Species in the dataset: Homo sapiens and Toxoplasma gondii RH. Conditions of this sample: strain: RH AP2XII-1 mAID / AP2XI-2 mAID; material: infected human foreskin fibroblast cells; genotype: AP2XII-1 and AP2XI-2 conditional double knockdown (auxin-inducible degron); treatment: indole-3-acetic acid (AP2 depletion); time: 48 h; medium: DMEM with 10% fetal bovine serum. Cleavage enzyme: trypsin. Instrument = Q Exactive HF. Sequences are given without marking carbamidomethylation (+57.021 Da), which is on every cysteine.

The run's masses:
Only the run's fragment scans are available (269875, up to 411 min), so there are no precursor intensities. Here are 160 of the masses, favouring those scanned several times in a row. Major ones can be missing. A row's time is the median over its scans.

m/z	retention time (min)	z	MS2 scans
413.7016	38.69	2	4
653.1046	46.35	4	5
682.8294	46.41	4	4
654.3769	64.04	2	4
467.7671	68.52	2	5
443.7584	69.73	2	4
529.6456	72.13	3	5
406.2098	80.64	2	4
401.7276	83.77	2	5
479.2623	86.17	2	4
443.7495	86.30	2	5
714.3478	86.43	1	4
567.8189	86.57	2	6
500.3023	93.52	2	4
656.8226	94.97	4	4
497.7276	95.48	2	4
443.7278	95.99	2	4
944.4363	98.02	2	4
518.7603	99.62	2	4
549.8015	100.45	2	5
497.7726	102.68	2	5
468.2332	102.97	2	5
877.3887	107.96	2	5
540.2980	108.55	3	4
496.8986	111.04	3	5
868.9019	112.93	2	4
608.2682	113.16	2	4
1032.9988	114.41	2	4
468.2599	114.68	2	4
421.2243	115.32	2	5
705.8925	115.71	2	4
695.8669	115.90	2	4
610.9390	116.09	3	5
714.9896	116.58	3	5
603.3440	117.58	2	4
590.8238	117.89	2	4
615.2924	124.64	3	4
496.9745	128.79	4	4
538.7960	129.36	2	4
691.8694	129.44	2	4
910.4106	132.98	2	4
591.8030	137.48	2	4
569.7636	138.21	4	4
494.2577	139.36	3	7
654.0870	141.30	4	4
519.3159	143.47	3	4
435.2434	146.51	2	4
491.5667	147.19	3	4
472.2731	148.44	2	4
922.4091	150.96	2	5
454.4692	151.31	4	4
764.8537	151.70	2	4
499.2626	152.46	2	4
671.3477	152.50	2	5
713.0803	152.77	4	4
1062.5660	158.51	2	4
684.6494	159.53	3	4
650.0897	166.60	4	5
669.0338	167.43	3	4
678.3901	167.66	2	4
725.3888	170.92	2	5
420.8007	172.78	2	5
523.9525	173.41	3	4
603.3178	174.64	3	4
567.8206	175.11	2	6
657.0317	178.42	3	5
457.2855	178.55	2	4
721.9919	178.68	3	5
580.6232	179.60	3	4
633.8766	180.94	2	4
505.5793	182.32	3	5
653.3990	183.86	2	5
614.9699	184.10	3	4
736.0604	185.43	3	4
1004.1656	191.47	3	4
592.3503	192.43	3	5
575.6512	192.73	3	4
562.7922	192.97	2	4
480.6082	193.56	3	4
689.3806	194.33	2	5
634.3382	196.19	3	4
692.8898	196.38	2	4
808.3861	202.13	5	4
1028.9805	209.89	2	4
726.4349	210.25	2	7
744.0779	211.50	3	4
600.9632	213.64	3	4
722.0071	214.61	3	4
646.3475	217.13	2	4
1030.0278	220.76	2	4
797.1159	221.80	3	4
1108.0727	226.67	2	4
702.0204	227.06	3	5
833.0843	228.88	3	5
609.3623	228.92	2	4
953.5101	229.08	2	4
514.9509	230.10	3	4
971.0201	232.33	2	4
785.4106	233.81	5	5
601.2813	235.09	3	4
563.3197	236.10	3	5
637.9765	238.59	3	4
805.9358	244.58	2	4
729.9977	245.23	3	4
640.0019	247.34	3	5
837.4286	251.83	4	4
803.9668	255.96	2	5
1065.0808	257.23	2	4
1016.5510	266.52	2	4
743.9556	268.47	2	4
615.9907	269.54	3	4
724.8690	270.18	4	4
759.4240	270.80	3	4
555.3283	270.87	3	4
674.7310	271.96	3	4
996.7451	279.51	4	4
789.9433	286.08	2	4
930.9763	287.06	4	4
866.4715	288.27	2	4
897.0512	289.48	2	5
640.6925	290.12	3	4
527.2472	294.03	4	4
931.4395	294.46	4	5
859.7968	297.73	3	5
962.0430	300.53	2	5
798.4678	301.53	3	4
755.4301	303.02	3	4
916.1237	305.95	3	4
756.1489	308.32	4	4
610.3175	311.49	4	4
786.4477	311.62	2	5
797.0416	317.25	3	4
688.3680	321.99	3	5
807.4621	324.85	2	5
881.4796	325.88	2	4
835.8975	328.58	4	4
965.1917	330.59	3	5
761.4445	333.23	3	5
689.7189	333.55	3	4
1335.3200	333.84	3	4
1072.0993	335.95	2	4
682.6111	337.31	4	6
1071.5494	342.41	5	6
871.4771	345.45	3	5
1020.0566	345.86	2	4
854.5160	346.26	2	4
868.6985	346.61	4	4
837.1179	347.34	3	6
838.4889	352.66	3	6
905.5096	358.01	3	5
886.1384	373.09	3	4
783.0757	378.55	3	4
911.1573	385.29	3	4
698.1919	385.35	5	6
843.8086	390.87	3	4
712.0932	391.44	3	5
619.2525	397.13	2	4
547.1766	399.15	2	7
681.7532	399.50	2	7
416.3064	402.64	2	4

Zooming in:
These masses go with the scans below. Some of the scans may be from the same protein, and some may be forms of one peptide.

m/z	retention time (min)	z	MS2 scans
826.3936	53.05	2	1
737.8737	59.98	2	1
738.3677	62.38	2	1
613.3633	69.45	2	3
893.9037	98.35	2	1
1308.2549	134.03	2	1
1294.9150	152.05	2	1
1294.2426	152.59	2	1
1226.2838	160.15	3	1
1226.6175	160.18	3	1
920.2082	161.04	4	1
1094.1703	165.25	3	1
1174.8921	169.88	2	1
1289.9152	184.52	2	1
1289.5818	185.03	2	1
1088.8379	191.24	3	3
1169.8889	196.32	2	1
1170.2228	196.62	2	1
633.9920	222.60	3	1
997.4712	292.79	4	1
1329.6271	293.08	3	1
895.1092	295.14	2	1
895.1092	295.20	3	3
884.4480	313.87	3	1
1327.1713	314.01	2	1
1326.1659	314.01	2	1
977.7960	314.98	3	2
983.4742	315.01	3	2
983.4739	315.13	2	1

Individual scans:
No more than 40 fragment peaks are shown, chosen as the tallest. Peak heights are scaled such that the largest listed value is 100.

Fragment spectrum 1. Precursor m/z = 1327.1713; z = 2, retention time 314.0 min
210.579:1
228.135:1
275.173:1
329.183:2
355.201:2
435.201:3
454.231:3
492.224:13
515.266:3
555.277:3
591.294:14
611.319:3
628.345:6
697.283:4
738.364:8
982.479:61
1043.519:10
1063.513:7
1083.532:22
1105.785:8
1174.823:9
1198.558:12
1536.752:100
Fragment matches:
m/z 275.173: y2 +QK
m/z 435.201: y3 +C
m/z 492.224: y4 +G
m/z 591.294: y5 +V
m/z 738.364: y6 +F
m/z 982.479: y8 +PF
m/z 1083.532: y9 +T
m/z 1198.558: y10 +D
m/z 1536.752: y13 +PLQ
m/z 515.266: b4
m/z 628.345: b5 +L
m/z 611.319: b5-17
m/z 228.135: int(LN)
m/z 329.183: int(TLN)
m/z 454.231: int(PLQD)
m/z 555.277: int(PLQDT)
First choice: WTLNLATSDLPLQDTPFFVGCQK isolated at M+2
Assignment confidence: confident, 99%

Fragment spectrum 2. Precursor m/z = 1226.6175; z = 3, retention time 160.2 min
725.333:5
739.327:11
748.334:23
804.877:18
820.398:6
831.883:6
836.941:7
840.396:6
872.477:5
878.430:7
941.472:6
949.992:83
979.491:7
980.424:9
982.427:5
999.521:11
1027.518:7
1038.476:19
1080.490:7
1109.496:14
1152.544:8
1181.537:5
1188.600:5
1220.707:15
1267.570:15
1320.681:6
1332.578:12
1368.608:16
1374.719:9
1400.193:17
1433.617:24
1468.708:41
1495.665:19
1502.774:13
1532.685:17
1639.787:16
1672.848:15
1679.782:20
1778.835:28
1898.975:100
Fragment matches:
m/z 872.477: y9
m/z 1188.600: y11 +CR
m/z 1374.719: y13 +SV
m/z 1502.774: y14 +Q
m/z 1672.848: y16 +GL
m/z 836.941: y16^2+
m/z 1898.975: y18 +PE
m/z 949.992: y18^2+
m/z 999.521: y19^2+ +V
m/z 1400.193: y27^2+
m/z 1468.708: y28^2+ +H
m/z 878.430: b8
m/z 1038.476: b9 +C
m/z 1109.496: b10 +A
m/z 1267.570: b12 +GT
m/z 1495.665: b14 +NN
m/z 748.334: b14^2+
m/z 804.877: b15^2+ +I
m/z 1679.782: b16 +A
m/z 840.396: b16^2+
m/z 1778.835: b17 +V
m/z 941.472: y18-17^2+
m/z 739.327: b14-18^2+
m/z 831.883: b16-17^2+
First choice: DNLGVELHCAGTNNIAVPEGLQSVCRPNATSAALK isolated at M+1
Assignment confidence: probable, 90%

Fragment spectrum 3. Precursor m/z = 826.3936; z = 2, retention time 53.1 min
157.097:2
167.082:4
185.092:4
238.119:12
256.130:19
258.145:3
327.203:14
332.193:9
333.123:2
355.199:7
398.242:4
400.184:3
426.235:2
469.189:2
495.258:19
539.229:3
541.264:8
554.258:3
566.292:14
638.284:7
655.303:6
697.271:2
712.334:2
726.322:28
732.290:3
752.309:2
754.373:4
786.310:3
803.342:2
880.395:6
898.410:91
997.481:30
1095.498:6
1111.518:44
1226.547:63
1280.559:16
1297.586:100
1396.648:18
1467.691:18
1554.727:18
Fragment matches:
m/z 332.193: y3 +GQK
m/z 495.258: y4 +Y
m/z 566.292: y5 +A
m/z 726.322: y6 +C
m/z 898.410: y8 +AT
m/z 997.481: y9 +V
m/z 1111.518: y10 +N
m/z 1226.547: y11 +D
m/z 1297.586: y12 +A
m/z 1396.648: y13 +V
m/z 1467.691: y14 +A
m/z 1554.727: y15 +S
m/z 185.092: b2 +PS
m/z 256.130: b3 +A
m/z 355.199: b4 +V
m/z 426.235: b5 +A
m/z 541.264: b6 +D
m/z 655.303: b7 +N
m/z 754.373: b8 +V
m/z 258.145: y2-17
m/z 880.395: y8-18
m/z 1280.559: y12-17
m/z 167.082: b2-18
m/z 238.119: b3-18
m/z 638.284: b7-17
m/z 157.097: a2
m/z 327.203: a4
m/z 398.242: a5
m/z 333.123: int(ATC)
m/z 400.184: int(VADN)
First choice: PSAVADNVATCAYGQK
Assignment confidence: confident, 99%

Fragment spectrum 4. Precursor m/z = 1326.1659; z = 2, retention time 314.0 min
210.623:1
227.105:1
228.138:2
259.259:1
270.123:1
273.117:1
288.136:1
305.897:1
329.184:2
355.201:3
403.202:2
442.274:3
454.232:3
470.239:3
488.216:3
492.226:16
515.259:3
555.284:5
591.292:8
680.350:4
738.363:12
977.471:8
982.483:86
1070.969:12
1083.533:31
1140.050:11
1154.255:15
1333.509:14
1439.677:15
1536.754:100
Fragment matches:
m/z 492.226: y4
m/z 591.292: y5 +V
m/z 738.363: y6 +F
m/z 982.483: y8 +PF
m/z 1083.533: y9 +T
m/z 1536.754: y13
m/z 288.136: b2 +WT
m/z 515.259: b4 +LN
m/z 270.123: b2-18
m/z 329.184: int(TLN)
m/z 454.232: int(PLQD)
First choice: WTLNLATSDLPLQDTPFFVGCQK
Assignment confidence: probable, 90%

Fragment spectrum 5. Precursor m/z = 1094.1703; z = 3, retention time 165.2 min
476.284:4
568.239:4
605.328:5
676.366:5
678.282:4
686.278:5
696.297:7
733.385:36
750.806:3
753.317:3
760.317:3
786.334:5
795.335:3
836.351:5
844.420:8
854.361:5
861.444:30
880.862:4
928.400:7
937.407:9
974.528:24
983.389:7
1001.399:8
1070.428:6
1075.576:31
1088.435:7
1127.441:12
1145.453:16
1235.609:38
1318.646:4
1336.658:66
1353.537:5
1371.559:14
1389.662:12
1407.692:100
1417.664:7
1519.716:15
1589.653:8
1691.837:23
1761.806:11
Fragment matches:
m/z 476.284: y4
m/z 605.328: y5 +E
m/z 676.366: y6 +A
m/z 733.385: y7 +G
m/z 861.444: y8 +Q
m/z 974.528: y9 +L
m/z 1075.576: y10 +T
m/z 1235.609: y11 +C
m/z 1336.658: y12 +T
m/z 1407.692: y13 +A
m/z 1691.837: y16 +GNI
m/z 568.239: b5
m/z 696.297: b6 +Q
m/z 753.317: b7 +G
m/z 854.361: b8 +T
m/z 1001.399: b9 +M[+15.9949]
m/z 1088.435: b10 +S
m/z 1145.453: b11 +G
m/z 1371.559: b13 +PE
m/z 686.278: b13^2+
m/z 1589.653: b15 +FA
m/z 795.335: b15^2+
m/z 880.862: b17^2+ +GN
m/z 937.407: b18^2+ +I
m/z 844.420: y8-17
m/z 1318.646: y12-18
m/z 678.282: b6-18
m/z 836.351: b8-18
m/z 983.389: b9-18
m/z 1070.428: b10-18
m/z 1127.441: b11-18
m/z 1353.537: b13-18
m/z 750.806: b14-18^2+
m/z 786.334: b15-18^2+
m/z 928.400: b18-18^2+
First choice: EETHAQGTM[+15.9949]SGPEFAGNIATCTLQGAETVTR
Assignment confidence: confident, 99%

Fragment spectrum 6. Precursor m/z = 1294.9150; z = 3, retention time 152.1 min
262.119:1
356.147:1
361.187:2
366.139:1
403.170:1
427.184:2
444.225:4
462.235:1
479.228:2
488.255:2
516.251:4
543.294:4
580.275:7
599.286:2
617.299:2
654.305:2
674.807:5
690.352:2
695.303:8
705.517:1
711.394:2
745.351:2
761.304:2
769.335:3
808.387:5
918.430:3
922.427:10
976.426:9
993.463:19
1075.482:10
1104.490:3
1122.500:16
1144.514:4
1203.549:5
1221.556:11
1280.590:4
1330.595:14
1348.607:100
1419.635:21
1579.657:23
Fragment matches:
m/z 479.228: y4
m/z 580.275: y5 +T
m/z 695.303: y6 +D
m/z 808.387: y7 +L
m/z 922.427: y8 +N
m/z 993.463: y9 +A
m/z 1122.500: y10 +E
m/z 1348.607: y12 +PE
m/z 674.807: y12^2+
m/z 1419.635: y13 +A
m/z 1579.657: y14 +C
m/z 1330.595: y24^2+
m/z 262.119: b2 +NF
m/z 361.187: b3 +V
m/z 462.235: b4 +T
m/z 690.352: b6 +VE
m/z 1221.556: b12
m/z 1104.490: y10-18
m/z 444.225: b4-18
m/z 543.294: b5-18
m/z 976.426: b9-18
m/z 1075.482: b10-18
m/z 1203.549: b12-18
m/z 356.147: int(PEE)
m/z 427.184: int(APEE)
m/z 516.251: int(PM[+15.9949]TGI)
m/z 617.299: int(PM[+15.9949]TGIT)
m/z 654.305: int(PEEANL)
First choice: NFVTVECGSVGAPM[+15.9949]TGITTAEYCAPEEANLDTCTAK isolated at M+2
Assignment confidence: probable, 85%
Other possibilities: something unlisted [unlikely, 15%]

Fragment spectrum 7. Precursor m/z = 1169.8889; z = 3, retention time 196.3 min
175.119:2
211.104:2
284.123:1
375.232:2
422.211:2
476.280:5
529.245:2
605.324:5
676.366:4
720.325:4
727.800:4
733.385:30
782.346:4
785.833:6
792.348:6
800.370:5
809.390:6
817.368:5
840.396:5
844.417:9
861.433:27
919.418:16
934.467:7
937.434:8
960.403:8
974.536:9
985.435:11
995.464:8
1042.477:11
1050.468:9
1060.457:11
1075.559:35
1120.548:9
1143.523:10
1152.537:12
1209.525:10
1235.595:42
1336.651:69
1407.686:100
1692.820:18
Fragment matches:
m/z 175.119: y1 +R
m/z 375.232: y3 +VT
m/z 476.280: y4 +T
m/z 605.324: y5 +E
m/z 676.366: y6 +A
m/z 733.385: y7 +G
m/z 861.433: y8 +Q
m/z 974.536: y9 +L
m/z 1075.559: y10 +T
m/z 1235.595: y11 +C
m/z 1336.651: y12 +T
m/z 1407.686: y13 +A
m/z 1692.820: y16 +GN[+0.9840]I
m/z 809.390: b7
m/z 937.434: b8 +Q
m/z 1050.468: b20^2+
m/z 844.417: y8-17
m/z 720.325: b6-18
m/z 792.348: b7-17
m/z 919.418: b8-18
m/z 1209.525: b11-17
m/z 284.123: int(GPE)
First choice: QLEETHAQGTMSGPEFAGN[+0.9840]IATCTLQGAETVTR isolated at M+1
Assignment confidence: likely, 70%
Other possibilities: QLEETHAQGTMSGPEFAGNIATCTLQGAETVTR isolated at M+2 [unlikely, 20%]

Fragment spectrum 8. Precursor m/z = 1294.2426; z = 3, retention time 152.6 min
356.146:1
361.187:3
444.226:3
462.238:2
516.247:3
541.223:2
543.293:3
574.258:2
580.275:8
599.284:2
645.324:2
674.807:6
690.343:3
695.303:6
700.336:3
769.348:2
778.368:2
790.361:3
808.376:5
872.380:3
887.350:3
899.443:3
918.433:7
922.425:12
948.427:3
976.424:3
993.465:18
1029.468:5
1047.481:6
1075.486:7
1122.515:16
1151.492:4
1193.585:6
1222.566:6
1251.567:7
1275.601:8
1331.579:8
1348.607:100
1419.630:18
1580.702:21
Fragment matches:
m/z 580.275: y5
m/z 695.303: y6 +D
m/z 808.376: y7 +L
m/z 922.425: y8 +N
m/z 993.465: y9 +A
m/z 1122.515: y10 +E
m/z 1251.567: y11 +E
m/z 1348.607: y12 +P
m/z 674.807: y12^2+
m/z 1419.630: y13 +A
m/z 361.187: b3 +NFV
m/z 462.238: b4 +T
m/z 690.343: b6 +VE
m/z 790.361: y7-18
m/z 1331.579: y12-17
m/z 444.226: b4-18
m/z 543.293: b5-18
m/z 976.424: b9-18
m/z 1075.486: b10-18
m/z 356.146: int(PEE)
m/z 516.247: int(PM[+15.9949]TGI)
m/z 541.223: int(PEEAN)
First choice: NFVTVECGSVGAPM[+15.9949]TGITTAEYCAPEEANLDTCTAK
Assignment confidence: probable, 90%

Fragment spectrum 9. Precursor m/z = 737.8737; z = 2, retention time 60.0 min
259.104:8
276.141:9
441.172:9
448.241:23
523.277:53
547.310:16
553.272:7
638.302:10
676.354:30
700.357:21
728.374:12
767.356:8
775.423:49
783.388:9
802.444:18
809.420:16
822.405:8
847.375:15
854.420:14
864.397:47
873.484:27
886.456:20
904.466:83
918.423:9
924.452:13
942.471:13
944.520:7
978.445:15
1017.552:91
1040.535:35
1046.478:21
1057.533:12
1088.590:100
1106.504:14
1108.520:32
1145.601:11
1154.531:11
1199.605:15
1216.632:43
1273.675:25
Fragment matches:
m/z 448.241: y4
m/z 547.310: y5 +V
m/z 676.354: y6 +E
m/z 775.423: y7 +V
m/z 904.466: y8 +E
m/z 1017.552: y9 +L
m/z 1088.590: y10 +A
m/z 1273.675: y12 +GQ
m/z 259.104: b3 +SNG
m/z 1199.605: b12
m/z 886.456: y8-18
m/z 441.172: b5-17
m/z 553.272: b6-18
First choice: SNGQALEVEVTAEK
Assignment confidence: confident, 99%

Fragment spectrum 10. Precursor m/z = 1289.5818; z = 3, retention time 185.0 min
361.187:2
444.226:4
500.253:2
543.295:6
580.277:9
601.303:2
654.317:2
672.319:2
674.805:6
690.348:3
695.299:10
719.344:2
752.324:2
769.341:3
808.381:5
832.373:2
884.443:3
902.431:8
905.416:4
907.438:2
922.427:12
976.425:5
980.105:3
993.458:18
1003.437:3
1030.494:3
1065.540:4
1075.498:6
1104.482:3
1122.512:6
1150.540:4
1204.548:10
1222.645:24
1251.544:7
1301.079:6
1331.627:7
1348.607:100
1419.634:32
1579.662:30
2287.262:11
Fragment matches:
m/z 580.277: y5
m/z 695.299: y6 +D
m/z 808.381: y7 +L
m/z 922.427: y8 +N
m/z 993.458: y9 +A
m/z 1122.512: y10 +E
m/z 1251.544: y11 +E
m/z 1348.607: y12 +P
m/z 674.805: y12^2+
m/z 1419.634: y13 +A
m/z 1579.662: y14 +C
m/z 361.187: b3 +NFV
m/z 690.348: b6 +TVE
m/z 1150.540: b11
m/z 905.416: y8-17
m/z 1104.482: y10-18
m/z 444.226: b4-18
m/z 543.295: b5-18
m/z 832.373: b7-18
m/z 976.425: b9-18
m/z 1075.498: b10-18
m/z 1204.548: b12-17
m/z 500.253: int(PMTGI)
m/z 601.303: int(PMTGIT)
First choice: NFVTVECGSVGAPMTGITTAEYCAPEEANLDTCTAK isolated at M+2
Assignment confidence: probable, 90%

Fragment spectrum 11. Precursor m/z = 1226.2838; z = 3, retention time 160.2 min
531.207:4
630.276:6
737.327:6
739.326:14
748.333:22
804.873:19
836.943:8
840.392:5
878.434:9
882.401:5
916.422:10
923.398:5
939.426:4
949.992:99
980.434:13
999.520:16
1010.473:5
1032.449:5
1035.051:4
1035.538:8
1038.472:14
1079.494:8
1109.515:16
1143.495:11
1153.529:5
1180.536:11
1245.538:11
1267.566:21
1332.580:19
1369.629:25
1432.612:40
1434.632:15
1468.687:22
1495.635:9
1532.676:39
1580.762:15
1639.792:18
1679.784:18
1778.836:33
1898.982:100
Fragment matches:
m/z 836.943: y16^2+
m/z 1898.982: y18 +PE
m/z 949.992: y18^2+
m/z 999.520: y19^2+ +V
m/z 1035.051: y20^2+ +A
m/z 878.434: b8
m/z 1038.472: b9 +C
m/z 1109.515: b10 +A
m/z 1267.566: b12 +GT
m/z 1495.635: b14 +NN
m/z 748.333: b14^2+
m/z 804.873: b15^2+ +I
m/z 1679.784: b16 +A
m/z 840.392: b16^2+
m/z 1778.836: b17 +V
m/z 1580.762: y30-18^2+
m/z 739.326: b14-18^2+
m/z 1010.473: a9
First choice: DNLGVELHCAGTNNIAVPEGLQSVCRPNATSAALK
Assignment confidence: probable, 90%

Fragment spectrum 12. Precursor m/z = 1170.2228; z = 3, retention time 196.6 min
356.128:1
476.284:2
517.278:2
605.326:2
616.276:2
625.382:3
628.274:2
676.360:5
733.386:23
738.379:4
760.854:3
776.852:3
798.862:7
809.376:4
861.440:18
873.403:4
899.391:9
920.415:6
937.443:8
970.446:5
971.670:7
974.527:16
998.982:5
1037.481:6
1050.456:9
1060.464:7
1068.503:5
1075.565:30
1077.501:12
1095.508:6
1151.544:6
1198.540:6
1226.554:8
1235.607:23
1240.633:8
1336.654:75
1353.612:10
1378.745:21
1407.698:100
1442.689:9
Fragment matches:
m/z 476.284: y4
m/z 605.326: y5 +E
m/z 676.360: y6 +A
m/z 733.386: y7 +G
m/z 861.440: y8 +Q
m/z 974.527: y9 +L
m/z 1075.565: y10 +T
m/z 1235.607: y11 +C
m/z 1336.654: y12 +T
m/z 1407.698: y13 +A
m/z 1068.503: y20^2+
m/z 809.376: b7
m/z 937.443: b8 +Q
m/z 1095.508: b10 +GT
m/z 1226.554: b11 +M
m/z 798.862: b15^2+
m/z 920.415: b8-17
m/z 1077.501: b10-18
m/z 899.391: b17-17^2+
m/z 616.276: int(PEFAGN)
First choice: QLEETHAQGTMSGPEFAGNIATCTLQGAETVTR isolated at M+3
Assignment confidence: probable, 95%

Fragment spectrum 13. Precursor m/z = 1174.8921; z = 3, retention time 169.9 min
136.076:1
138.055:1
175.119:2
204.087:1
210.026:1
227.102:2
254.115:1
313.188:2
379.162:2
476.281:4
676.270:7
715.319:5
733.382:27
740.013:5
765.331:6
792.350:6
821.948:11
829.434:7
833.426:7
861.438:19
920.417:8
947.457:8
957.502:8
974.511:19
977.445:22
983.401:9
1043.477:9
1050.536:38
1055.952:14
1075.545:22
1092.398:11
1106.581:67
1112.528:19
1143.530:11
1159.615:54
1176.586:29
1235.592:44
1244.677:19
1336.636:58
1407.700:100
Fragment matches:
m/z 175.119: y1 +R
m/z 476.281: y4 +TVT
m/z 733.382: y7 +GAE
m/z 861.438: y8 +Q
m/z 974.511: y9 +L
m/z 1235.592: y11 +CT
m/z 1336.636: y12 +T
m/z 1407.700: y13 +A
m/z 957.502: y9-17
m/z 792.350: b7-17
m/z 920.417: b8-17
m/z 977.445: b9-17
m/z 227.102: int(PE)
First choice: QLEETHAQGTM[+15.9949]SGPEFAGNIATCTLQGAETVTR isolated at M+1
Assignment confidence: probable, 85%
Other possibilities: something unlisted [unlikely, 15%]

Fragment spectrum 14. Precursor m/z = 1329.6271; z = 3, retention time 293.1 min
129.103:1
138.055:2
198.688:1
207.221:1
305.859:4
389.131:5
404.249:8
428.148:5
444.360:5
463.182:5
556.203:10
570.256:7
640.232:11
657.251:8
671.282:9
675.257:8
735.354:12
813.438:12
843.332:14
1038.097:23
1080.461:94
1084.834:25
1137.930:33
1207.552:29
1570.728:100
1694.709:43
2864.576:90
Fragment matches:
m/z 404.249: y4
m/z 735.354: y7 +SED
m/z 1080.461: y10 +GCQ
m/z 1570.728: y14
m/z 389.131: b4
m/z 675.257: b7 +GQT
m/z 129.103: y1-18
m/z 428.148: b5-18
m/z 556.203: b6-18
m/z 657.251: b7-18
m/z 843.332: b8-18
First choice: TGDDGQTWSLTLTEEDLPLKDTPFFVGCQSEDSVAK
Assignment confidence: possible, 60%
Other possibilities: something unlisted [possible, 40%]

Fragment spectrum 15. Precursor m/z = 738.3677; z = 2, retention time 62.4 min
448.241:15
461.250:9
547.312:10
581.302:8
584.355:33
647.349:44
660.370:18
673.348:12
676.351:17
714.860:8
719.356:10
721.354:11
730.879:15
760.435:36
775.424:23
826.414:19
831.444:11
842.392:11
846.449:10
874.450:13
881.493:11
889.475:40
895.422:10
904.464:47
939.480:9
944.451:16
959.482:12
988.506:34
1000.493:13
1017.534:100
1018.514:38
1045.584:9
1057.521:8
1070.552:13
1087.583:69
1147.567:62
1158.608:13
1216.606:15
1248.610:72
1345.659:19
Compared with scan 9, the neutral mass is about 0.99 Da heavier. Shared peaks include that scan's y4, y5, y6, y7, y8 and y9.
Fragment matches:
m/z 448.241: y4
m/z 547.312: y5 +V
m/z 676.351: y6 +E
m/z 775.424: y7 +V
m/z 904.464: y8 +E
m/z 1017.534: y9 +L
First choice: SN[+0.9840]GQALEVEVTAEK
Assignment confidence: probable, 90%

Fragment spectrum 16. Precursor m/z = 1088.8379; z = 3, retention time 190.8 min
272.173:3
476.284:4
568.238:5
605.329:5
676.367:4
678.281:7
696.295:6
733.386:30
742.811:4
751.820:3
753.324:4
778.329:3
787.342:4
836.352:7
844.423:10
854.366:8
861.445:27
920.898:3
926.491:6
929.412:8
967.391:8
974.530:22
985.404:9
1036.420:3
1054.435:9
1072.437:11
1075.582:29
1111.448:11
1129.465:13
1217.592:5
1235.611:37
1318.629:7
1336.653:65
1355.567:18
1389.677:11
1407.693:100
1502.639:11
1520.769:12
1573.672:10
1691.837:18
Against scan 5, this peptide measures about 16.00 Da lighter. Recurring here: scan 5's y7, y8, y9, y10, y11, y12, y13 and y16. Shifted by that mass, divided by the ion's charge: that scan's b9 to 985.404, b10 to 1072.437, b11 to 1129.465, b13 to 1355.567, b13^2+ to 678.281.
Fragment matches:
m/z 476.284: y4
m/z 605.329: y5 +E
m/z 676.367: y6 +A
m/z 733.386: y7 +G
m/z 861.445: y8 +Q
m/z 974.530: y9 +L
m/z 1075.582: y10 +T
m/z 1235.611: y11 +C
m/z 1336.653: y12 +T
m/z 1407.693: y13 +A
m/z 1520.769: y14 +I
m/z 1691.837: y16 +GN
m/z 568.238: b5
m/z 696.295: b6 +Q
m/z 753.324: b7 +G
m/z 854.366: b8 +T
m/z 985.404: b9 +M
m/z 1072.437: b10 +S
m/z 1129.465: b11 +G
m/z 1355.567: b13 +PE
m/z 678.281: b13^2+
m/z 1502.639: b14 +F
m/z 751.820: b14^2+
m/z 1573.672: b15 +A
m/z 787.342: b15^2+
m/z 929.412: b18^2+ +GNI
m/z 844.423: y8-17
m/z 1217.592: y11-18
m/z 1318.629: y12-18
m/z 1389.677: y13-18
m/z 836.352: b8-18
m/z 967.391: b9-18
m/z 1054.435: b10-18
m/z 1111.448: b11-18
m/z 742.811: b14-18^2+
m/z 778.329: b15-18^2+
m/z 920.898: b18-17^2+
First choice: EETHAQGTMSGPEFAGNIATCTLQGAETVTR
Assignment confidence: confident, 99%

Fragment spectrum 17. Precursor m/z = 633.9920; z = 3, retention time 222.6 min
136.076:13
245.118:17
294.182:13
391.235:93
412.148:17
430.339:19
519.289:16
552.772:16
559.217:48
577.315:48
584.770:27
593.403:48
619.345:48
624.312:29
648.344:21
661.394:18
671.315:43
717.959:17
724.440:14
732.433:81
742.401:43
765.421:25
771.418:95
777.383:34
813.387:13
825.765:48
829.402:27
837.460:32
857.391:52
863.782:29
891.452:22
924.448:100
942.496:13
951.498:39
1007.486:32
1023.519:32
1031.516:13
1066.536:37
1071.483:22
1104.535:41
Fragment matches:
m/z 519.289: y4
m/z 648.344: y5 +E
m/z 777.383: y6 +E
m/z 924.448: y7 +F
m/z 1071.483: y8 +M[+15.9949]
m/z 584.770: y9^2+ +P
m/z 619.345: b5
m/z 732.433: b6 +L
m/z 1007.486: y8-64
m/z 1104.535: y9-64
m/z 552.772: y9-64^2+
m/z 136.076: immonium Y
First choice: KYIDVLPM[+15.9949]FEESWVK
Assignment confidence: confident, 99%

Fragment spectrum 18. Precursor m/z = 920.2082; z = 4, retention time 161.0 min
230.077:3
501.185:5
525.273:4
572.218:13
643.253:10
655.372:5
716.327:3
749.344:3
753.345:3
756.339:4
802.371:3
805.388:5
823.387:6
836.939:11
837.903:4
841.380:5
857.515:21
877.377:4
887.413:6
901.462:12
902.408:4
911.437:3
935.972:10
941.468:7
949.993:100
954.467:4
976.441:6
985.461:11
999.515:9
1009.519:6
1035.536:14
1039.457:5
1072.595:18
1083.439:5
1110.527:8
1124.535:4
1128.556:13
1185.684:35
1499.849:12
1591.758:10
Fragment matches:
m/z 836.939: y16^2+
m/z 901.462: y17^2+ +E
m/z 949.993: y18^2+ +P
m/z 999.515: y19^2+ +V
m/z 230.077: b2 +DN
m/z 941.468: y18-17^2+
First choice: DNLGVELHCAGTN[+0.9840]NIAVPEGLQSVCRPNATSAALK
Assignment confidence: unlikely, 20%
Other possibilities: DNLGVELHCAGTNN[+0.9840]IAVPEGLQSVCRPNATSAALK [unlikely, 20%]; DNLGVELHCAGTNNIAVPEGLQSVCRPNATSAALK isolated at M+1 [unlikely, 5%]; DN[+0.9840]LGVELHCAGTNNIAVPEGLQSVCRPNATSAALK [unlikely, 5%]; something unlisted [possible, 50%]

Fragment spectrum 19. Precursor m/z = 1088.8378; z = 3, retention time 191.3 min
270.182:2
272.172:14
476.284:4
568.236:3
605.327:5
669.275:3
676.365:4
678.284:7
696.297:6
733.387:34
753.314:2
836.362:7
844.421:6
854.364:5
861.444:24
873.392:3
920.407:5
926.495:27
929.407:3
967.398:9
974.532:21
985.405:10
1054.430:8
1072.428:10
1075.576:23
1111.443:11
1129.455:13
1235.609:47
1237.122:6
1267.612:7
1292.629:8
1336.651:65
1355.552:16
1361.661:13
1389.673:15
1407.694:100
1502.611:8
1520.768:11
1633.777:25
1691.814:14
Same precursor as scan 16. The peaks in common include scan 16's y7, y8, y9, y10, y11, y12, y13 and y14.
Fragment matches:
m/z 476.284: y4
m/z 605.327: y5 +E
m/z 676.365: y6 +A
m/z 733.387: y7 +G
m/z 861.444: y8 +Q
m/z 974.532: y9 +L
m/z 1075.576: y10 +T
m/z 1235.609: y11 +C
m/z 1336.651: y12 +T
m/z 1407.694: y13 +A
m/z 1520.768: y14 +I
m/z 568.236: b5
m/z 696.297: b6 +Q
m/z 753.314: b7 +G
m/z 854.364: b8 +T
m/z 985.405: b9 +M
m/z 1072.428: b10 +S
m/z 1129.455: b11 +G
m/z 1355.552: b13 +PE
m/z 678.284: b13^2+
m/z 1502.611: b14 +F
m/z 929.407: b18^2+
m/z 844.421: y8-17
m/z 1389.673: y13-18
m/z 836.362: b8-18
m/z 967.398: b9-18
m/z 1054.430: b10-18
m/z 1111.443: b11-18
m/z 669.275: b13-18^2+
m/z 920.407: b18-18^2+
First choice: EETHAQGTMSGPEFAGNIATCTLQGAETVTR
Assignment confidence: confident, 99%

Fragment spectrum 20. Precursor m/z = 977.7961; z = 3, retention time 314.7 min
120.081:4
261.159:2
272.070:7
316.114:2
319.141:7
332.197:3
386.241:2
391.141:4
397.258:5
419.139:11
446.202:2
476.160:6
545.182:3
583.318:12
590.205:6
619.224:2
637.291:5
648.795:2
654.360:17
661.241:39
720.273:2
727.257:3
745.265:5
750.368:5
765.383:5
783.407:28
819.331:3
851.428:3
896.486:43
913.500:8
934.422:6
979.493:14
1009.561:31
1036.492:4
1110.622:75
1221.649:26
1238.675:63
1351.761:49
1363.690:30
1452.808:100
Fragment matches:
m/z 397.258: y3 +HLK
m/z 583.318: y5 +GE
m/z 654.360: y6 +A
m/z 783.407: y7 +E
m/z 896.486: y8 +L
m/z 1009.561: y9 +L
m/z 1110.622: y10 +T
m/z 1238.675: y11 +Q
m/z 1351.761: y12 +L
m/z 1452.808: y13 +T
m/z 272.070: b2 +CQ[-17.0265]
m/z 419.139: b3 +F
m/z 476.160: b4 +G
m/z 590.205: b5 +N
m/z 661.241: b6 +A
m/z 765.383: y7-18
m/z 1221.649: y11-17
m/z 745.265: b7-17
m/z 391.141: a3
m/z 316.114: int(EGE)
m/z 319.141: int(FGN)
m/z 120.081: immonium F
First choice: CQ[-17.0265]FGNATSSEGEEVTLQTLLEAGEHLK
Assignment confidence: likely, 70%
Other possibilities: something unlisted [unlikely, 30%]

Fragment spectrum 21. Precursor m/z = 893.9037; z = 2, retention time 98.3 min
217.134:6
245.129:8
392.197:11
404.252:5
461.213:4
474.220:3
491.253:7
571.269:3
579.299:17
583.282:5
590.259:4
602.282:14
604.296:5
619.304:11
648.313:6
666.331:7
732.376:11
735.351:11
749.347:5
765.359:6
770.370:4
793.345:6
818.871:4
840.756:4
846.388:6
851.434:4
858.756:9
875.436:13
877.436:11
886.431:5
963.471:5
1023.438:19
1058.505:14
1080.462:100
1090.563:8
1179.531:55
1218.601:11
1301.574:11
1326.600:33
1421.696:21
Fragment matches:
m/z 404.252: y4
m/z 648.313: y6 +ED
m/z 735.351: y7 +S
m/z 1023.438: y9 +CQ
m/z 1080.462: y10 +G
m/z 1179.531: y11 +V
m/z 1326.600: y12 +F
m/z 846.388: y8-17
m/z 217.134: int(PF-28)
m/z 245.129: int(PF)
m/z 392.197: int(PFF)
First choice: DTPFFVGCQSEDSVAK
Assignment confidence: probable, 90%

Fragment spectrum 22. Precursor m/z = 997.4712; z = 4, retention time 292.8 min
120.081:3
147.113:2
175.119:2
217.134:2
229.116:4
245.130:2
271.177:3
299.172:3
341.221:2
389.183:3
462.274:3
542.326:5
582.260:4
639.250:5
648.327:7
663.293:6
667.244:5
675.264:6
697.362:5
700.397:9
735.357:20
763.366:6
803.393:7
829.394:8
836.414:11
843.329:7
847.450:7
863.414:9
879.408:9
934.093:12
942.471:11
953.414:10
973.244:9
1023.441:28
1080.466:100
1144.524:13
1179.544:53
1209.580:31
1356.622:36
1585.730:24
Compared with scan 21, this peptide measures about 2200.06 Da heavier. Shared peaks include scan 21's y6, y7, y9, y10 and y11.
Fragment matches:
m/z 147.113: y1 +K
m/z 648.327: y6
m/z 735.357: y7 +S
m/z 863.414: y8 +Q
m/z 1023.441: y9 +C
m/z 1080.466: y10 +G
m/z 1179.544: y11 +V
m/z 1356.622: y24^2+
m/z 942.471: y25^3+ +L
m/z 675.264: b7
m/z 843.329: b8-18
m/z 217.134: int(PF-28)
m/z 245.130: int(PF)
m/z 120.081: immonium F
First choice: TGDDGQTWSLTLTEEDLPLKDTPFFVGCQSEDSVAK
Assignment confidence: probable, 90%

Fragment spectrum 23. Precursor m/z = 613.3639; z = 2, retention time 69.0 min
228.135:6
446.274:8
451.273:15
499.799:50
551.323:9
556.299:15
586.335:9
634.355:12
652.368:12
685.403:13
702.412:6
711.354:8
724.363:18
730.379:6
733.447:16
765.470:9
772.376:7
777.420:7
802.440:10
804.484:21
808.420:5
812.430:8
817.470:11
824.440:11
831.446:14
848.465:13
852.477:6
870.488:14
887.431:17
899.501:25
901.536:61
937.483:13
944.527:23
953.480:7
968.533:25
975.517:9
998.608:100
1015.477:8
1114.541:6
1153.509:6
Fragment matches:
m/z 733.447: y7
m/z 804.484: y8 +A
m/z 901.536: y9 +P
m/z 451.273: y9^2+
m/z 499.799: y10^2+ +P
m/z 228.135: b2 +VQ
m/z 551.323: int(PPATAL)
First choice: VQPPATALTLSK
Assignment confidence: probable, 90%

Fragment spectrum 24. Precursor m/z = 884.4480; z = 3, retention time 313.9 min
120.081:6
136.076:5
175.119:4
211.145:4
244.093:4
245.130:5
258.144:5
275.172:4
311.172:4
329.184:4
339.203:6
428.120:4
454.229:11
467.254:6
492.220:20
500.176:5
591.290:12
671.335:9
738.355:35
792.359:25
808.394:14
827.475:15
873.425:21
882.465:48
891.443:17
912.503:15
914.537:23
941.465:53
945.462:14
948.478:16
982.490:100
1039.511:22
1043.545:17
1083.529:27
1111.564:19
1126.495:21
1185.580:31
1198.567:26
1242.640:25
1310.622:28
Same neutral mass as scan 4, in a different charge state and at about the same time. The peaks in common include scan 4's y4, y5, y6, y8 and y9.
Fragment matches:
m/z 275.172: y2 +QK
m/z 492.220: y4 +GC
m/z 591.290: y5 +V
m/z 738.355: y6 +F
m/z 982.490: y8 +PF
m/z 1083.529: y9 +T
m/z 1198.567: y10 +D
m/z 258.144: y2-17
m/z 311.172: int(TLN-18)
m/z 329.184: int(TLN)
m/z 339.203: int(PLQ)
m/z 454.229: int(PLQD)
m/z 120.081: immonium F
First choice: WTLNLATSDLPLQDTPFFVGCQK
Assignment confidence: probable, 90%

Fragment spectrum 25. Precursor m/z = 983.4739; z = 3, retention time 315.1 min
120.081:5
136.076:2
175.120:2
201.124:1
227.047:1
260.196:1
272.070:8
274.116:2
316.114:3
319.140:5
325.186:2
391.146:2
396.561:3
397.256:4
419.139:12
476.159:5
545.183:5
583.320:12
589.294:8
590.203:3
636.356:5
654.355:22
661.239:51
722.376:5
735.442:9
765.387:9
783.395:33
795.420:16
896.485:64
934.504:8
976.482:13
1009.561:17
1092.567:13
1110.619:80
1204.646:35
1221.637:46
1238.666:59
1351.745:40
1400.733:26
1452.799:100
Fragment matches:
m/z 260.196: y2 +LK
m/z 397.256: y3 +H
m/z 583.320: y5 +GE
m/z 654.355: y6 +A
m/z 783.395: y7 +E
m/z 896.485: y8 +L
m/z 1009.561: y9 +L
m/z 1110.619: y10 +T
m/z 1238.666: y11 +Q
m/z 1351.745: y12 +L
m/z 1452.799: y13 +T
m/z 636.356: y6-18
m/z 765.387: y7-18
m/z 1221.637: y11-17
m/z 272.070: b2-17
m/z 419.139: b3-17
m/z 476.159: b4-17
m/z 590.203: b5-17
m/z 661.239: b6-17
m/z 201.124: int(VT)
m/z 316.114: int(EGE)
m/z 319.140: int(FGN)
m/z 120.081: immonium F
First choice: CQFGNATSSEGEEVTLQTLLEAGEHLK
Assignment confidence: probable, 90%

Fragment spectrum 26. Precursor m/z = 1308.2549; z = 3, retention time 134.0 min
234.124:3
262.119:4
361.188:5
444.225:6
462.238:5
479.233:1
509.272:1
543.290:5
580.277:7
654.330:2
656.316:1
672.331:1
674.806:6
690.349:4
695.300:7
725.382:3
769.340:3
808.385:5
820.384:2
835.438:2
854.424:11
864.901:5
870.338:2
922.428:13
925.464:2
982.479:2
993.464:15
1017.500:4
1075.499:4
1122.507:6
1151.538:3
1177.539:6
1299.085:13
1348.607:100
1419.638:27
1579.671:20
Fragment matches:
m/z 479.233: y4
m/z 580.277: y5 +T
m/z 695.300: y6 +D
m/z 808.385: y7 +L
m/z 922.428: y8 +N
m/z 993.464: y9 +A
m/z 1122.507: y10 +E
m/z 1348.607: y12 +PE
m/z 674.806: y12^2+
m/z 1419.638: y13 +A
m/z 1579.671: y14 +C
m/z 262.119: b2 +NF
m/z 361.188: b3 +V
m/z 462.238: b4 +T
m/z 690.349: b6 +VE
m/z 444.225: b4-18
m/z 543.290: b5-18
m/z 672.331: b6-18
m/z 1075.499: b10-18
m/z 1017.500: b20-17^2+
m/z 234.124: a2
First choice: NFVTVECGSVGAPMKGITTTEYCAPEEANLDTCTAK isolated at M+1
Assignment confidence: probable, 90%

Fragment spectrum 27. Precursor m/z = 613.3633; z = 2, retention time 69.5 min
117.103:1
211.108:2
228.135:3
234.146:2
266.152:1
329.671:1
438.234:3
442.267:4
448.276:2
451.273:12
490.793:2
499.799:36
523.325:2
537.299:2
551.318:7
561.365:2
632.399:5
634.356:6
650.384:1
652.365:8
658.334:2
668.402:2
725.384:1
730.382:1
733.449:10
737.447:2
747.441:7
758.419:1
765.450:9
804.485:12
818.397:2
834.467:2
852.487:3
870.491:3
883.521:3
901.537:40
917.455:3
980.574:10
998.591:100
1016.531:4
The same precursor as scan 23. Recurring here: scan 23's b2, y7, y8, y9, y9^2+ and y10^2+.
Fragment matches:
m/z 234.146: y2 +SK
m/z 448.276: y4 +TL
m/z 561.365: y5 +L
m/z 632.399: y6 +A
m/z 733.449: y7 +T
m/z 804.485: y8 +A
m/z 901.537: y9 +P
m/z 451.273: y9^2+
m/z 998.591: y10 +P
m/z 499.799: y10^2+
m/z 228.135: b2 +VQ
m/z 883.521: y9-18
m/z 442.267: y9-18^2+
m/z 980.574: y10-18
m/z 490.793: y10-18^2+
m/z 211.108: b2-17
m/z 266.152: int(PPA)
m/z 438.234: int(PPATA)
m/z 551.318: int(PPATAL)
First choice: VQPPATALTLSK
Assignment confidence: confident, 99%

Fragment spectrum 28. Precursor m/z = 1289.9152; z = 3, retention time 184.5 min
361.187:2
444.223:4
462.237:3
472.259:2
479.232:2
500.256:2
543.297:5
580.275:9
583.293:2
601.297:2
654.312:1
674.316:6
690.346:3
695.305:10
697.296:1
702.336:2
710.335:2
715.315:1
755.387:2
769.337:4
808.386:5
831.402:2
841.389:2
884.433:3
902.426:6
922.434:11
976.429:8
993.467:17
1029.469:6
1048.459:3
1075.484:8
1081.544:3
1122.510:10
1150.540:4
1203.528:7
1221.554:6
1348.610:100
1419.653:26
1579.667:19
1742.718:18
Fragment matches:
m/z 479.232: y4
m/z 580.275: y5 +T
m/z 695.305: y6 +D
m/z 808.386: y7 +L
m/z 922.434: y8 +N
m/z 993.467: y9 +A
m/z 1122.510: y10 +E
m/z 1348.610: y12 +PE
m/z 1419.653: y13 +A
m/z 710.335: y13^2+
m/z 1579.667: y14 +C
m/z 1742.718: y15 +Y
m/z 361.187: b3 +NFV
m/z 462.237: b4 +T
m/z 690.346: b6 +VE
m/z 1150.540: b11
m/z 1221.554: b12 +A
m/z 444.223: b4-18
m/z 543.297: b5-18
m/z 976.429: b9-18
m/z 1075.484: b10-18
m/z 1203.528: b12-18
m/z 500.256: int(PMTGI)
m/z 601.297: int(PMTGIT)
m/z 654.312: int(PEEANL)
First choice: NFVTVECGSVGAPMTGITTAEYCAPEEANLDTCTAK isolated at M+3
Assignment confidence: probable, 90%

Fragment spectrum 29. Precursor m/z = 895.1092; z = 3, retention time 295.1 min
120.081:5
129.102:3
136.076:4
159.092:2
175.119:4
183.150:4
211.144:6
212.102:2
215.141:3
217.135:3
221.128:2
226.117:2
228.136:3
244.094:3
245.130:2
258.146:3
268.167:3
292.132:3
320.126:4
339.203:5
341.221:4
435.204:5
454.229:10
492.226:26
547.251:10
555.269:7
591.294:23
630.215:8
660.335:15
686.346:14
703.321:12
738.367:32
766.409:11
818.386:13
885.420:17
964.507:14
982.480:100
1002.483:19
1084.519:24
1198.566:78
Fragment matches:
m/z 435.204: y3 +CQK
m/z 492.226: y4 +G
m/z 591.294: y5 +V
m/z 738.367: y6 +F
m/z 885.420: y7 +F
m/z 982.480: y8 +P
m/z 1198.566: y10 +DT
m/z 320.126: b2 +W[+31.9898]T
m/z 547.251: b4 +LN
m/z 660.335: b5 +L
m/z 129.102: y1-18
m/z 258.146: y2-17
m/z 292.132: a2
m/z 183.150: int(LP-28)
m/z 211.144: int(LP)
m/z 215.141: int(TL)
m/z 217.135: int(PF-28)
m/z 228.136: int(LN)
m/z 244.094: int(QD)
m/z 245.130: int(PF)
m/z 339.203: int(PLQ)
m/z 341.221: int(LNL)
m/z 454.229: int(PLQD)
m/z 120.081: immonium F
m/z 159.092: immonium W
First choice: W[+31.9898]TLNLATSDLPLQDTPFFVGCQK
Assignment confidence: possible, 40%
Other possibilities: something unlisted [possible, 60%]

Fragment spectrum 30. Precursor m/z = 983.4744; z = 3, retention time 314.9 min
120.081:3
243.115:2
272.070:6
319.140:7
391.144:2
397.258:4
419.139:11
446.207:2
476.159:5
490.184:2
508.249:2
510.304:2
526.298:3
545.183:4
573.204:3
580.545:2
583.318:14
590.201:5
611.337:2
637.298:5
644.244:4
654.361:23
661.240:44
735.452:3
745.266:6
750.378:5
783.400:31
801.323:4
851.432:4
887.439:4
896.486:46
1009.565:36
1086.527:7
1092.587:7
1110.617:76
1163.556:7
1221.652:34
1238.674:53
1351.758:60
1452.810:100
The same precursor as scan 25 and at about the same time. Recurring here: scan 25's y6, y7, y8, y9, y10, y11, y12 and y13.
Fragment matches:
m/z 397.258: y3 +HLK
m/z 526.298: y4 +E
m/z 583.318: y5 +G
m/z 654.361: y6 +A
m/z 783.400: y7 +E
m/z 896.486: y8 +L
m/z 1009.565: y9 +L
m/z 1110.617: y10 +T
m/z 1238.674: y11 +Q
m/z 1351.758: y12 +L
m/z 1452.810: y13 +T
m/z 887.439: y25^3+
m/z 1221.652: y11-17
m/z 272.070: b2-17
m/z 419.139: b3-17
m/z 476.159: b4-17
m/z 590.201: b5-17
m/z 661.240: b6-17
m/z 319.140: int(FGN)
m/z 120.081: immonium F
First choice: CQFGNATSSEGEEVTLQTLLEAGEHLK
Assignment confidence: probable, 90%

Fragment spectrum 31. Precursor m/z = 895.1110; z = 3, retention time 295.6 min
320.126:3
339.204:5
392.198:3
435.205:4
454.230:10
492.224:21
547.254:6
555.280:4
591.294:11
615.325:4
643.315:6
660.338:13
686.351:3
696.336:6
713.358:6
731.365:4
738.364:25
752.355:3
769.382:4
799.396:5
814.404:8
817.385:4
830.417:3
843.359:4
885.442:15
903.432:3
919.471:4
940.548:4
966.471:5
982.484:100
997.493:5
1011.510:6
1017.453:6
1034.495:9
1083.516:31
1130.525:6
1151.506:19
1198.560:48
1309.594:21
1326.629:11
Compared with scan 24, the neutral mass is about 31.99 Da heavier. The peaks in common include that scan's y4, y5, y6, y8 and y10.
Fragment matches:
m/z 435.205: y3 +CQK
m/z 492.224: y4 +G
m/z 591.294: y5 +V
m/z 738.364: y6 +F
m/z 885.442: y7 +F
m/z 982.484: y8 +P
m/z 1198.560: y10 +DT
m/z 1326.629: y11 +Q
m/z 320.126: b2 +W[+31.9898]T
m/z 547.254: b4 +LN
m/z 660.338: b5 +L
m/z 731.365: b6 +A
m/z 1034.495: b9 +TSD
m/z 1309.594: y11-17
m/z 643.315: b5-17
m/z 713.358: b6-18
m/z 814.404: b7-18
m/z 1017.453: b9-17
m/z 339.204: int(PLQ)
m/z 392.198: int(PFF)
m/z 454.230: int(PLQD)
m/z 555.280: int(PLQDT)
First choice: W[+31.9898]TLNLATSDLPLQDTPFFVGCQK
Assignment confidence: probable, 85%
Other possibilities: something unlisted [unlikely, 15%]

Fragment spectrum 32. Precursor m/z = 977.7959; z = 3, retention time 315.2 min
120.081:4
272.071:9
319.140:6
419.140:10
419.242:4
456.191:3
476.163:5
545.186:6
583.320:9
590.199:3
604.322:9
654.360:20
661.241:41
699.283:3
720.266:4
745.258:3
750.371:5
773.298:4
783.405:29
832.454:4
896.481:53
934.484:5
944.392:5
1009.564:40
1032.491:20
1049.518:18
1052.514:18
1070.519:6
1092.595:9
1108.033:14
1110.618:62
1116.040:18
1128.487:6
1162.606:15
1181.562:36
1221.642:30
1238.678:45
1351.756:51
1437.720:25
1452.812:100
Compared with scan 25, this peptide measures about 17.03 Da lighter. The peaks in common include that scan's y6, y7, y8, y9, y10, y11, y12 and y13.
Fragment matches:
m/z 583.320: y5
m/z 654.360: y6 +A
m/z 783.405: y7 +E
m/z 896.481: y8 +L
m/z 1009.564: y9 +L
m/z 1110.618: y10 +T
m/z 1238.678: y11 +Q
m/z 1351.756: y12 +L
m/z 1452.812: y13 +T
m/z 272.071: b2 +CQ[-17.0265]
m/z 419.140: b3 +F
m/z 476.163: b4 +G
m/z 590.199: b5 +N
m/z 661.241: b6 +A
m/z 1092.595: y10-18
m/z 1221.642: y11-17
m/z 832.454: y15-17^2+
m/z 1162.606: y22-18^2+
m/z 745.258: b7-17
m/z 319.140: int(FGN)
m/z 120.081: immonium F
First choice: CQ[-17.0265]FGNATSSEGEEVTLQTLLEAGEHLK
Assignment confidence: likely, 70%
Other possibilities: something unlisted [unlikely, 30%]

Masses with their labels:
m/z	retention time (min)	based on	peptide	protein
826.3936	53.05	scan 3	PSAVADNVATCAYGQK	SAG-related sequence SRS19B (A0A7J6KEY5)
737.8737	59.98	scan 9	SNGQALEVEVTAEK	SAG-related sequence SRS19B (A0A7J6KEY5)
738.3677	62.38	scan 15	SN[+0.9840]GQALEVEVTAEK	SAG-related sequence SRS19B (A0A7J6KEY5)
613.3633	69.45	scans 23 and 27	VQPPATALTLSK	SAG-related sequence SRS19B (A0A7J6KEY5)
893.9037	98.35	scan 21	DTPFFVGCQSEDSVAK	a variant or close relative of SAG-related sequence SRS19B (A0A7J6KEY5)
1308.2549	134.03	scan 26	NFVTVECGSVGAPMKGITTTEYCAPEEANLDTCTAK isolated at M+1	a variant or close relative of SAG-related sequence SRS19B (A0A7J6KEY5)
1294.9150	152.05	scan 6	NFVTVECGSVGAPM[+15.9949]TGITTAEYCAPEEANLDTCTAK isolated at M+2	SAG-related sequence SRS19B (A0A7J6KEY5)
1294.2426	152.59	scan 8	NFVTVECGSVGAPM[+15.9949]TGITTAEYCAPEEANLDTCTAK	SAG-related sequence SRS19B (A0A7J6KEY5)
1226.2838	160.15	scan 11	DNLGVELHCAGTNNIAVPEGLQSVCRPNATSAALK	SAG-related sequence SRS19B (A0A7J6KEY5)
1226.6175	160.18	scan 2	DNLGVELHCAGTNNIAVPEGLQSVCRPNATSAALK isolated at M+1	SAG-related sequence SRS19B (A0A7J6KEY5)
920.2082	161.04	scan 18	DNLGVELHCAGTN[+0.9840]NIAVPEGLQSVCRPNATSAALK (only a guess)	SAG-related sequence SRS19B (A0A7J6KEY5), if the peptide is right
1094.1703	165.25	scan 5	EETHAQGTM[+15.9949]SGPEFAGNIATCTLQGAETVTR	SAG-related sequence SRS19B (A0A7J6KEY5)
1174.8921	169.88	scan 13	QLEETHAQGTM[+15.9949]SGPEFAGNIATCTLQGAETVTR isolated at M+1	SAG-related sequence SRS19B (A0A7J6KEY5)
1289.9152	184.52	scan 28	NFVTVECGSVGAPMTGITTAEYCAPEEANLDTCTAK isolated at M+3	SAG-related sequence SRS19B (A0A7J6KEY5)
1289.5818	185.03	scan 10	NFVTVECGSVGAPMTGITTAEYCAPEEANLDTCTAK isolated at M+2	SAG-related sequence SRS19B (A0A7J6KEY5)
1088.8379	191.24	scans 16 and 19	EETHAQGTMSGPEFAGNIATCTLQGAETVTR	SAG-related sequence SRS19B (A0A7J6KEY5)
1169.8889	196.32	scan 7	QLEETHAQGTMSGPEFAGN[+0.9840]IATCTLQGAETVTR isolated at M+1 (uncertain)	SAG-related sequence SRS19B (A0A7J6KEY5)
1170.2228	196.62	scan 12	QLEETHAQGTMSGPEFAGNIATCTLQGAETVTR isolated at M+3	SAG-related sequence SRS19B (A0A7J6KEY5)
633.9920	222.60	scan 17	KYIDVLPM[+15.9949]FEESWVK	SAG-related sequence SRS19B (A0A7J6KEY5)
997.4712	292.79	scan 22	TGDDGQTWSLTLTEEDLPLKDTPFFVGCQSEDSVAK	a variant or close relative of SAG-related sequence SRS19B (A0A7J6KEY5)
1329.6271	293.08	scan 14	TGDDGQTWSLTLTEEDLPLKDTPFFVGCQSEDSVAK (uncertain)	a variant or close relative of SAG-related sequence SRS19B (A0A7J6KEY5), if the peptide is right
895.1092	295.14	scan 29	W[+31.9898]TLNLATSDLPLQDTPFFVGCQK (only a guess)	SAG-related sequence SRS19B (A0A7J6KEY5), if the peptide is right
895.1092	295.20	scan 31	W[+31.9898]TLNLATSDLPLQDTPFFVGCQK	SAG-related sequence SRS19B (A0A7J6KEY5)
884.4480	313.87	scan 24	WTLNLATSDLPLQDTPFFVGCQK	SAG-related sequence SRS19B (A0A7J6KEY5)
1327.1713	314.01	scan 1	WTLNLATSDLPLQDTPFFVGCQK isolated at M+2	SAG-related sequence SRS19B (A0A7J6KEY5)
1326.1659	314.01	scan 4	WTLNLATSDLPLQDTPFFVGCQK	SAG-related sequence SRS19B (A0A7J6KEY5)
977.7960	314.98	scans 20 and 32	CQ[-17.0265]FGNATSSEGEEVTLQTLLEAGEHLK (uncertain)	SAG-related sequence SRS19B (A0A7J6KEY5), if the peptide is right
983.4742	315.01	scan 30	CQFGNATSSEGEEVTLQTLLEAGEHLK	SAG-related sequence SRS19B (A0A7J6KEY5)
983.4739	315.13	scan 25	CQFGNATSSEGEEVTLQTLLEAGEHLK	SAG-related sequence SRS19B (A0A7J6KEY5)

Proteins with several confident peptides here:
- Scans 1, 2, 3, 4, 5, 6, 7, 8, 9, 10, 11, 12, 13, 15, 16, 17, 19, 21, 22, 23, 24, 25, 26, 27, 28, 30 and 31: 13 peptides of SAG-related sequence SRS19B (TGRH88_009860, A0A7J6KEY5, Toxoplasma gondii) or of its close relatives. Scans 14, 18, 20, 29 and 32 may belong here too.